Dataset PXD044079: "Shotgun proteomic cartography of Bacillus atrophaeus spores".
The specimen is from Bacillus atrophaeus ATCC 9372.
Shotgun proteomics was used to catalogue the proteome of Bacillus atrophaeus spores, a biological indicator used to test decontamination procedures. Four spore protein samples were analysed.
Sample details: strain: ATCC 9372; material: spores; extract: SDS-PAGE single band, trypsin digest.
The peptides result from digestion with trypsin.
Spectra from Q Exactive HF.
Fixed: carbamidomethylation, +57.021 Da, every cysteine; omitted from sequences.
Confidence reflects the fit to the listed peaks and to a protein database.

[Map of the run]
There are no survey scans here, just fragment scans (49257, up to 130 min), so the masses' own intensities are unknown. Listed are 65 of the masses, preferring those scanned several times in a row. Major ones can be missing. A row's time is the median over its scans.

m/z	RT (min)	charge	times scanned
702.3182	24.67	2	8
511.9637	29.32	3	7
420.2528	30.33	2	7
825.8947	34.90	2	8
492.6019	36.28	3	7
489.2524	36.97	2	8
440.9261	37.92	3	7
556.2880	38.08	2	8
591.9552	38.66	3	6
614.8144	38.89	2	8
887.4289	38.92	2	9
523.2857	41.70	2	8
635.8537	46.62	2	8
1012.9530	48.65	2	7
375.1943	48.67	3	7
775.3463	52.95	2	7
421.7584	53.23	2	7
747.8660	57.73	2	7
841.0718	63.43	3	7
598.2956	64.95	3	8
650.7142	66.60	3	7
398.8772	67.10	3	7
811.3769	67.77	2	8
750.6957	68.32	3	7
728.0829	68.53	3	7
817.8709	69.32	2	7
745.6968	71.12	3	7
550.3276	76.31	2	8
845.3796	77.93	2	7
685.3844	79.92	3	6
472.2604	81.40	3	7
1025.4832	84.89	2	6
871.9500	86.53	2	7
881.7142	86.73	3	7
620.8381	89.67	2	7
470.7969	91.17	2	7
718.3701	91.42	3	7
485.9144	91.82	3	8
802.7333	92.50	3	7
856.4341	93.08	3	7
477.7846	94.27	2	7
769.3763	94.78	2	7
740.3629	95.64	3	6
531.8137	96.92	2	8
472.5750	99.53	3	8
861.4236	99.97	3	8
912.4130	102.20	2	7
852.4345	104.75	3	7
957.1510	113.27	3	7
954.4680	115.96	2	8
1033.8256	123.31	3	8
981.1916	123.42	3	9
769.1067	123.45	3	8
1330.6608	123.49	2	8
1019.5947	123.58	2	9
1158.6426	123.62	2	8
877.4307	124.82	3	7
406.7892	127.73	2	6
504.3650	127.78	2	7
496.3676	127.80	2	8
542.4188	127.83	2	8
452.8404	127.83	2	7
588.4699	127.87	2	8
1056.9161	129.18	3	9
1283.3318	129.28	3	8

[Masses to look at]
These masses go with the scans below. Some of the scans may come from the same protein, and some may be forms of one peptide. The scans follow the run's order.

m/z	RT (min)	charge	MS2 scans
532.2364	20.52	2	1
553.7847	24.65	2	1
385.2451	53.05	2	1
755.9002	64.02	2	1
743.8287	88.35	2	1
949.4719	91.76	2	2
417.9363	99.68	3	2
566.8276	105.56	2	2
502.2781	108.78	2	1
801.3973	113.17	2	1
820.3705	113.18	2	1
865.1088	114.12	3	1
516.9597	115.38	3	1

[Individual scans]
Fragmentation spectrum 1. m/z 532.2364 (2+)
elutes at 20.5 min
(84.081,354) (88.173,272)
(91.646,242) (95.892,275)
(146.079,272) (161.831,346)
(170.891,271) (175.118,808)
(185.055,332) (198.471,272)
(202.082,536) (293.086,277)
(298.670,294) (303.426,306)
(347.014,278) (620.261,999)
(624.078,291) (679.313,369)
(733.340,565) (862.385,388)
Best hit: SNELSDQDR
Conf.: confident, 99%
Protein: 16S rRNA (cytosine(967)-C(5))-methyltransferase (BATR1942_05665, A0ABM5LW38)
Peak annotations:
y5: 620.261
y1: 175.118
y6: 733.340
b2: 202.082
y7: 862.385
b2-17: 185.055

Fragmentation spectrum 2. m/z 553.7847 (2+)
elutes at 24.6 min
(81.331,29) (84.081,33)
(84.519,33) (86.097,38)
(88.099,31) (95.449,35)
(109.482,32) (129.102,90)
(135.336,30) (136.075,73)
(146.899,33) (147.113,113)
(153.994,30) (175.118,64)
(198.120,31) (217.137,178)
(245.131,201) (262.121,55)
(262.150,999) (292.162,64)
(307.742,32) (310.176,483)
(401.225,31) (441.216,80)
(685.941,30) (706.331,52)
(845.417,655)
Best hit: MIREVTDSR
Conf.: confident, 99%
Protein: Spore coat protein F (BATR1942_18365, A0ABN3ZF13)
Peak annotations:
y2: 262.150
b7: 845.417
b2: 245.131
a2: 217.137
y1: 175.118
y6: 706.331
immonium L/I: 86.097

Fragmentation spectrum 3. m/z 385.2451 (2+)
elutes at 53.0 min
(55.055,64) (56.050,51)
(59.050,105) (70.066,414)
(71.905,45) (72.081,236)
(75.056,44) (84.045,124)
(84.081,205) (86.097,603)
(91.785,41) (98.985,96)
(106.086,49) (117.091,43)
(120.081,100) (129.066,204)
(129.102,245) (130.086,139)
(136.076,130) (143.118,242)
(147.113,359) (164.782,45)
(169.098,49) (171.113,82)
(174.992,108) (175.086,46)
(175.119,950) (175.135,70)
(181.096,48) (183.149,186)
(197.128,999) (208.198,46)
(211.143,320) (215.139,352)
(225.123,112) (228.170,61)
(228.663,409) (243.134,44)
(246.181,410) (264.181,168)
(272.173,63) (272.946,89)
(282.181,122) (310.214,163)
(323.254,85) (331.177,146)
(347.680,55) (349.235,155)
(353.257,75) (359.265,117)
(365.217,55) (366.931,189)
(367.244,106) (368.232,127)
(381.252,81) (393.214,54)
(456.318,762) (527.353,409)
Best hit: EIAPLVK
Conf.: confident, 99%
Protein: 16S rRNA (cytosine(967)-C(5))-methyltransferase (BATR1942_05665, A0ABM5LW38)
Peak annotations:
y4: 456.318
immonium L/I: 86.097
immonium P: 70.066
y2: 246.181
y5: 527.353
y4^2: 228.663
y1: 147.113
a2: 215.139
int(PL): 211.143
y1-18: 129.102
immonium V: 72.081
immonium K-17: 84.081
int(PL-28): 183.149
y5^2: 264.181
int(PLV): 310.214
y1-17: 130.086
immonium E-18: 84.045
int(IAP): 282.181
y3: 359.265
b2-18: 225.123
int(APLV): 381.252
y2-18: 228.170
b4-18: 393.214
int(AP): 169.098
b2: 243.134

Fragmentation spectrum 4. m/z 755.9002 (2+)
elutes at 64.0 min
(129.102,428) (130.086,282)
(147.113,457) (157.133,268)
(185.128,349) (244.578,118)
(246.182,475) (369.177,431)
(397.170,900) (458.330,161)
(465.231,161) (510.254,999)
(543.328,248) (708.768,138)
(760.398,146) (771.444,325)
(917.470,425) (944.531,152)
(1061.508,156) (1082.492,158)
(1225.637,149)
Best hit: LATETSHPEWLVK
Conf.: probable, 90%
Protein: 16S rRNA (cytosine(967)-C(5))-methyltransferase (BATR1942_05665, A0ABM5LW38)
Peak annotations:
y2: 246.182
y1: 147.113
y1-18: 129.102
b2: 185.128
y6: 771.444
y1-17: 130.086
a2: 157.133
y10: 1225.637

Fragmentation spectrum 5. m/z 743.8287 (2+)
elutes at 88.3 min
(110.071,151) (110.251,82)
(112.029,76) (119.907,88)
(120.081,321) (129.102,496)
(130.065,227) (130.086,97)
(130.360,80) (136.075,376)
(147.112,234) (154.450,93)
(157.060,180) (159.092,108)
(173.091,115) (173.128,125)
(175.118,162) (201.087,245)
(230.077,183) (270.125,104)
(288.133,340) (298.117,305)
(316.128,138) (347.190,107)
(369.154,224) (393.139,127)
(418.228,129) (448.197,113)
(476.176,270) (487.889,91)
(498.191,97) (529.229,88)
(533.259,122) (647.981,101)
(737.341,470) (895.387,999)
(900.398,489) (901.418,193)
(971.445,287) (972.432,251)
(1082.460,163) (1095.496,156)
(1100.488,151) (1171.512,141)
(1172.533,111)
Best hit: EWAEAYGFDAAEK
Conf.: confident, 99%
Protein: 16S rRNA (cytosine(967)-C(5))-methyltransferase (BATR1942_05665, A0ABM5LW38)
Peak annotations:
y1-18: 129.102
y8: 900.398
y7: 737.341
immonium Y: 136.075
a2: 288.133
immonium F: 120.081
b2-18: 298.117
y9: 971.445
int(AE): 201.087
y1: 147.112
b3-18: 369.154
y10-18: 1082.460
y10: 1100.488
y11: 1171.512
b2: 316.128
y4: 418.228
y5: 533.259
int(AE-28): 173.091
immonium W: 159.092
y3: 347.190
y1-17: 130.086
b4-18: 498.191

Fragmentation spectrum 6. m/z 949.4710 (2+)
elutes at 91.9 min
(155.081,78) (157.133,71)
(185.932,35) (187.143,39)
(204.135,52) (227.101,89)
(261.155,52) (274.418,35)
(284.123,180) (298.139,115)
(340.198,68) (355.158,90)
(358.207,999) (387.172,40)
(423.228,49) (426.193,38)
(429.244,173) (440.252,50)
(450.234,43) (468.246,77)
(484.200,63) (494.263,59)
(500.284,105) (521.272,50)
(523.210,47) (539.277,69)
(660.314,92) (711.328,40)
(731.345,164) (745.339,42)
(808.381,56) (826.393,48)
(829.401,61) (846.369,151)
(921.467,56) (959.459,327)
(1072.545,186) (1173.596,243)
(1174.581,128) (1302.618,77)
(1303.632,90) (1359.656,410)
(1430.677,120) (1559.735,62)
Best hit: ALGPEAGETILDACAAPGGK
Conf.: confident, 99%
Protein: 16S rRNA (cytosine(967)-C(5))-methyltransferase (BATR1942_05665, A0ABM5LW38)
Peak annotations:
y4: 358.207
y14: 1359.656
y10: 959.459
y12: 1173.596
y11: 1072.545
int(GPE): 284.123
y5: 429.244
y8: 731.345
y9: 846.369
y15: 1430.677
int(PEA): 298.139
y6: 500.284
y7: 660.314
int(GPEA): 355.158
y13+i: 1303.632
int(PE): 227.101
int(GP): 155.081
y13: 1302.618
b5: 468.246
a2: 157.133
b6: 539.277
y4-18: 340.198
int(PEAGE): 484.200
y16: 1559.735
b9-18: 808.381
b10-18: 921.467
y3: 261.155
y2: 204.135
b6-18: 521.272
a5: 440.252
b9: 826.393
b5-18: 450.234

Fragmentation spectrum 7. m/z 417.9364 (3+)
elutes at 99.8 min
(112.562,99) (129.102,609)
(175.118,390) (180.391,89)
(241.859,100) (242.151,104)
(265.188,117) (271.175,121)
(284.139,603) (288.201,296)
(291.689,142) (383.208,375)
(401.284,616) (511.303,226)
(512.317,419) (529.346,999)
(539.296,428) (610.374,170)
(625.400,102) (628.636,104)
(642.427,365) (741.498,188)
Best hit: VKPWVIQLLR
Conf.: confident, 98%
Protein: 16S rRNA (cytosine(967)-C(5))-methyltransferase (BATR1942_05665, A0ABM5LW38)
Peak annotations:
y4: 529.346
y3: 401.284
int(PW): 284.139
y4-17: 512.317
y1: 175.118
int(PWV): 383.208
y5: 642.427
y2: 288.201
b4: 511.303
y6: 741.498
b5: 610.374
y2-17: 271.175
int(IQ): 242.151
y5-17: 625.400

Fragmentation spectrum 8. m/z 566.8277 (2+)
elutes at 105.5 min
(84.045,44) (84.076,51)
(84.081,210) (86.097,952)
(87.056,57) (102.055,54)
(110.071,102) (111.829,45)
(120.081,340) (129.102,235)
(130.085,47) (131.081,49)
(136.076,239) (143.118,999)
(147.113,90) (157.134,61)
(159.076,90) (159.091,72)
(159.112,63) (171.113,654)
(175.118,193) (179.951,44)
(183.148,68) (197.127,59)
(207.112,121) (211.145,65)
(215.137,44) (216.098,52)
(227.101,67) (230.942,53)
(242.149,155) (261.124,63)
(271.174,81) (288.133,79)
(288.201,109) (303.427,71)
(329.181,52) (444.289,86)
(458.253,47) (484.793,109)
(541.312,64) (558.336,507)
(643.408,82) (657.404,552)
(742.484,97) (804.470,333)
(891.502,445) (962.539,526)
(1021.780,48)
Best hit: GIASFVNGVLR
Conf.: confident, 99%
Protein: 16S rRNA (cytosine(967)-C(5))-methyltransferase (BATR1942_05665, A0ABM5LW38)
Peak annotations:
a2: 143.118
immonium L/I: 86.097
b2: 171.113
y6: 657.404
y9: 962.539
y5: 558.336
y8: 891.502
immonium F: 120.081
y7: 804.470
y1: 175.118
b3: 242.149
y2: 288.201
int(AS): 159.076
y4: 444.289
y2-17: 271.174
y5-17: 541.312
immonium N: 87.056
b4: 329.181
int(AS-28): 131.081

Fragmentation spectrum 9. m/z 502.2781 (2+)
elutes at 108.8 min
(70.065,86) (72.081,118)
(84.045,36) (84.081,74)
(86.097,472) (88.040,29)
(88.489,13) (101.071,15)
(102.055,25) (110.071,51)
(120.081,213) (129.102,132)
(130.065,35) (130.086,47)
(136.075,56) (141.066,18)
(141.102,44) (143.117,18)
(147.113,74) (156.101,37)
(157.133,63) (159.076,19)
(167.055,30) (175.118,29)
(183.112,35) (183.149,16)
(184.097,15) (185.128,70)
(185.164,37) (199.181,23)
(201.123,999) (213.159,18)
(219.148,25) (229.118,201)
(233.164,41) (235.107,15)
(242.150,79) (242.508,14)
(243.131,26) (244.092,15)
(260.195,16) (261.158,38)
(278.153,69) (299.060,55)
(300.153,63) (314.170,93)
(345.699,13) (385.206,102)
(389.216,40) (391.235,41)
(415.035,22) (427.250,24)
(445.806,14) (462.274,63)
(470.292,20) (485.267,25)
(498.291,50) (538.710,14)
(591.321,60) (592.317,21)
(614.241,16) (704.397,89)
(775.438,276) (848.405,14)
Best hit: DIALEALMK
Conf.: confident, 99%
Protein: 16S rRNA (cytosine(967)-C(5))-methyltransferase (BATR1942_05665, A0ABM5LW38)
Peak annotations:
a2: 201.123
immonium L/I: 86.097
y7: 775.438
b2: 229.118
y1-18: 129.102
int(ALEA): 385.206
int(ALE): 314.170
y6: 704.397
immonium K-17: 84.081
y1: 147.113
int(IA): 185.128
y2: 278.153
b3: 300.153
int(IA-28): 157.133
y4: 462.274
y5: 591.321
y1-17: 130.086
y3: 391.235
immonium E-18: 84.045
a1: 88.040
immonium E: 102.055

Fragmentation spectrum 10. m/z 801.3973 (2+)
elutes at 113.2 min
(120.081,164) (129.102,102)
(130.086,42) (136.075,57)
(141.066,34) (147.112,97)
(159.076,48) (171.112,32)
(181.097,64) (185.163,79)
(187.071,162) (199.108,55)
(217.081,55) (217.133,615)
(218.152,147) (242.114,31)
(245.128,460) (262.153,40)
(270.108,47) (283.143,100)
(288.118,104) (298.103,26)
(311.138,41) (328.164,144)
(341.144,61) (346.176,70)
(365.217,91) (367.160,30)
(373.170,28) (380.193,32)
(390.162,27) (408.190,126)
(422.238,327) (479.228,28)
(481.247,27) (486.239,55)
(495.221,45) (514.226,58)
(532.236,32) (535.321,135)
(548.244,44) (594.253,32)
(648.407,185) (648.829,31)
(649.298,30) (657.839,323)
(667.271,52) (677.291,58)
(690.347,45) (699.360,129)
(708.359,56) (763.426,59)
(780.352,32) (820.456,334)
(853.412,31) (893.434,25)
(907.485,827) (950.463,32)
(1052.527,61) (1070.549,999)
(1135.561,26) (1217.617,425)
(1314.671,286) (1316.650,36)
Best hit: ADTPFYSGDLLGFAK
Conf.: confident, 99%
Protein: Spore coat protein F (BATR1942_18365, A0ABN3ZF13)
Peak annotations:
y10: 1070.549
y9: 907.485
int(PF-28): 217.133
int(PF): 245.128
y11: 1217.617
y8: 820.456
y4: 422.238
y12^2: 657.839
y12: 1314.671
y6: 648.407
immonium F: 120.081
b2: 187.071
y2: 218.152
int(TPF-18): 328.164
y5: 535.321
y13-18^2: 699.360
int(PFY): 408.190
b3: 288.118
y1-18: 129.102
int(FY-28): 283.143
y1: 147.112
y3: 365.217
int(TPF): 346.176
int(TP-18): 181.097
y10-18: 1052.527
y7: 763.426
b6-18: 677.291
b5-18: 514.226
immonium Y: 136.075
y13^2: 708.359
int(DT): 217.081
int(TP): 199.108
int(PFYSGD): 667.271
a2: 159.076
b3-18: 270.108
int(PFYS): 495.221
y1-17: 130.086
int(FY): 311.138
b5: 532.236
int(LG): 171.112
y12-18^2: 648.829
b4-18: 367.160
int(SGDL): 373.170

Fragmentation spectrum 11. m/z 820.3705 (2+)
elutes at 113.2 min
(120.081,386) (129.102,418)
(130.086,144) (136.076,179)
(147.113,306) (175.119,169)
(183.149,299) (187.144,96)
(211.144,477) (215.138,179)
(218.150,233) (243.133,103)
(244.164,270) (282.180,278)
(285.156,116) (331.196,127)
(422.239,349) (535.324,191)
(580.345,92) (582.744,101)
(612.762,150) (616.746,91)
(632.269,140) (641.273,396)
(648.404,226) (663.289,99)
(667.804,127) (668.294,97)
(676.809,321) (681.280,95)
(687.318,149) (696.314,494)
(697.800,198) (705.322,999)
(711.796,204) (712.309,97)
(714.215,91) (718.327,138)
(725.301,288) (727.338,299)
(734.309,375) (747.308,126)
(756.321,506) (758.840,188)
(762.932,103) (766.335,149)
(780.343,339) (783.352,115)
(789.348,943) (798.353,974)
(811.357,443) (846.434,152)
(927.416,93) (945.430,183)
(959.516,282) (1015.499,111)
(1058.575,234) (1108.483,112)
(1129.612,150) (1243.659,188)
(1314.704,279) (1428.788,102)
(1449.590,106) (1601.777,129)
Relative to scan 10, this peptide measures about 37.95 Da heavier. Recurring here: scan 10's y1, y2, y4, y5 and y6. Shifted by that mass, divided by the ion's charge: scan 10's y9 to 945.430, y10 to 1108.483, y12^2 to 676.809, y13^2 to 727.338.
Best hit: ADTPFYSGDLLGFAK with a calcium ion in place of two protons (+37.947 Da) (unlocalised)
Conf.: probable, 90%
Protein: Spore coat protein F (BATR1942_18365, A0ABN3ZF13)
Peak annotations:
precursor-18^2: 811.357
y1-18: 129.102
immonium F: 120.081
y4: 422.239
y12^2: 676.809
y1: 147.113
y13^2: 727.338
y2: 218.150
y6: 648.404
y5: 535.324
y9: 945.430
immonium Y: 136.076
y1-17: 130.086
y13-18^2: 718.327
y12-18^2: 667.804
y10: 1108.483
y12-17^2: 668.294
y9-18: 927.416

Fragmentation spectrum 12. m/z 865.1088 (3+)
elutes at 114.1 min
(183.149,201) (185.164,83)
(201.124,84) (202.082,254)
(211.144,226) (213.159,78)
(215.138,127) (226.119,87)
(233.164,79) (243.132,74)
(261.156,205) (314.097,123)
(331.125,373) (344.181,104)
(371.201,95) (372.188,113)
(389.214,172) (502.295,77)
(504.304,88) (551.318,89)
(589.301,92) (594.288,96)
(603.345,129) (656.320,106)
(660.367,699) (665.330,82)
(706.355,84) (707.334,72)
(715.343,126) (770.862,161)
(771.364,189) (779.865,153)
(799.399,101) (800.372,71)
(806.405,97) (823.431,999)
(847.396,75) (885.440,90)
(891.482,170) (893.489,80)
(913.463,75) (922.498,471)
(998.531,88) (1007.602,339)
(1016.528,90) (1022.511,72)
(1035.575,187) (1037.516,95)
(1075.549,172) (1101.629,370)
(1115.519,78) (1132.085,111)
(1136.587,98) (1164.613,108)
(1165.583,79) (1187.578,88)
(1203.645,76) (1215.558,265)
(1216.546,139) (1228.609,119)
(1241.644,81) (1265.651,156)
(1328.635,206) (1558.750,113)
Best hit: SNELSDQDRGLLTELVYGTLQNK
Conf.: confident, 99%
Protein: 16S rRNA (cytosine(967)-C(5))-methyltransferase (BATR1942_05665, A0ABM5LW38)
Peak annotations:
y7: 823.431
y6: 660.367
y8: 922.498
b3: 331.125
b11: 1215.558
b2: 202.082
b12: 1328.635
y2: 261.156
b14-17^2: 771.364
y9: 1035.575
y19^2: 1075.549
y3: 389.214
b14-18^2: 770.862
y11: 1265.651
b14^2: 779.865
y5: 603.345
int(LT): 215.138
b13^2: 715.343
b3-17: 314.097
b14: 1558.750
y3-17: 372.188
y20^2: 1132.085
y10: 1164.613
b12-17^2: 656.320
int(LTE): 344.181
y7-17: 806.405
b19-18^2: 1037.516
y3-18: 371.201
b13-18^2: 706.355
int(LS): 201.124
int(LV-28): 185.164
int(LV): 213.159
y4: 502.295
int(EL): 243.132

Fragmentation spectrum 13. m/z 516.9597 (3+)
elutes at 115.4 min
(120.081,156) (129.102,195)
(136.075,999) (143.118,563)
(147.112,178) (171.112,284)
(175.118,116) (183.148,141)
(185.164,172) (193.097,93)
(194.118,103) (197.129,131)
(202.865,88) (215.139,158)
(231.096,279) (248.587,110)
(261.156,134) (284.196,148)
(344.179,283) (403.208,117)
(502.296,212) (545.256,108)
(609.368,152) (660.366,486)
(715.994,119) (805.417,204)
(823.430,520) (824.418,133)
Relative to scan 12, the neutral mass is about 1044.45 Da lighter. Shared peaks include that scan's y2, y4, y6 and y7. Moved by the same mass: scan 12's b11 to 171.112 (b2 here), b12 to 284.196 (b3 here).
Best hit: GLLTELVYGTLQNK
Conf.: confident, 99%
Protein: 16S rRNA (cytosine(967)-C(5))-methyltransferase (BATR1942_05665, A0ABM5LW38)
Peak annotations:
immonium Y: 136.075
a2: 143.118
y7: 823.430
y6: 660.366
b2: 171.112
int(LTE): 344.179
int(TE): 231.096
y4: 502.296
y7-18: 805.417
y1-18: 129.102
y1: 147.112
int(LT): 215.139
b3: 284.196
y2: 261.156
int(LT-18): 197.129
y7-18^2: 403.208

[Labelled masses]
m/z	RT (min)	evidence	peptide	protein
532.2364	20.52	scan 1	SNELSDQDR	16S rRNA (cytosine(967)-C(5))-methyltransferase (A0ABM5LW38)
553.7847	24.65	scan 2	MIREVTDSR	Spore coat protein F (A0ABN3ZF13)
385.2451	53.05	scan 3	EIAPLVK	16S rRNA (cytosine(967)-C(5))-methyltransferase (A0ABM5LW38)
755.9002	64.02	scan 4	LATETSHPEWLVK	16S rRNA (cytosine(967)-C(5))-methyltransferase (A0ABM5LW38)
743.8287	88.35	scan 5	EWAEAYGFDAAEK	16S rRNA (cytosine(967)-C(5))-methyltransferase (A0ABM5LW38)
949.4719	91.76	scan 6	ALGPEAGETILDACAAPGGK	16S rRNA (cytosine(967)-C(5))-methyltransferase (A0ABM5LW38)
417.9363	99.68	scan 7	VKPWVIQLLR	16S rRNA (cytosine(967)-C(5))-methyltransferase (A0ABM5LW38)
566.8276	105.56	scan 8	GIASFVNGVLR	16S rRNA (cytosine(967)-C(5))-methyltransferase (A0ABM5LW38)
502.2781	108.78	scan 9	DIALEALMK	16S rRNA (cytosine(967)-C(5))-methyltransferase (A0ABM5LW38)
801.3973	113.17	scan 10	ADTPFYSGDLLGFAK	Spore coat protein F (A0ABN3ZF13)
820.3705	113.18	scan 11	ADTPFYSGDLLGFAK, carrying a calcium ion in place of two protons (+37.947 Da) at an undetermined site	Spore coat protein F (A0ABN3ZF13)
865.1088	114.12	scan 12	SNELSDQDRGLLTELVYGTLQNK	16S rRNA (cytosine(967)-C(5))-methyltransferase (A0ABM5LW38)
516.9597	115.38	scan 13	GLLTELVYGTLQNK	16S rRNA (cytosine(967)-C(5))-methyltransferase (A0ABM5LW38)

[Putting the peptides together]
- Scans 1, 3, 4, 5, 6, 7, 8, 9, 12 and 13: 10 peptides of 16S rRNA (cytosine(967)-C(5))-methyltransferase (BATR1942_05665, A0ABM5LW38). These scans cover residues 8-16, 34-56, 73-82, 114-124, 144-169, 246-265 and 366-372 of its 447 residues.
- Scans 2, 10 and 11: 2 peptides of Spore coat protein F (BATR1942_18365, A0ABN3ZF13). These scans cover residues 32-40 and 79-93 of its 162 residues.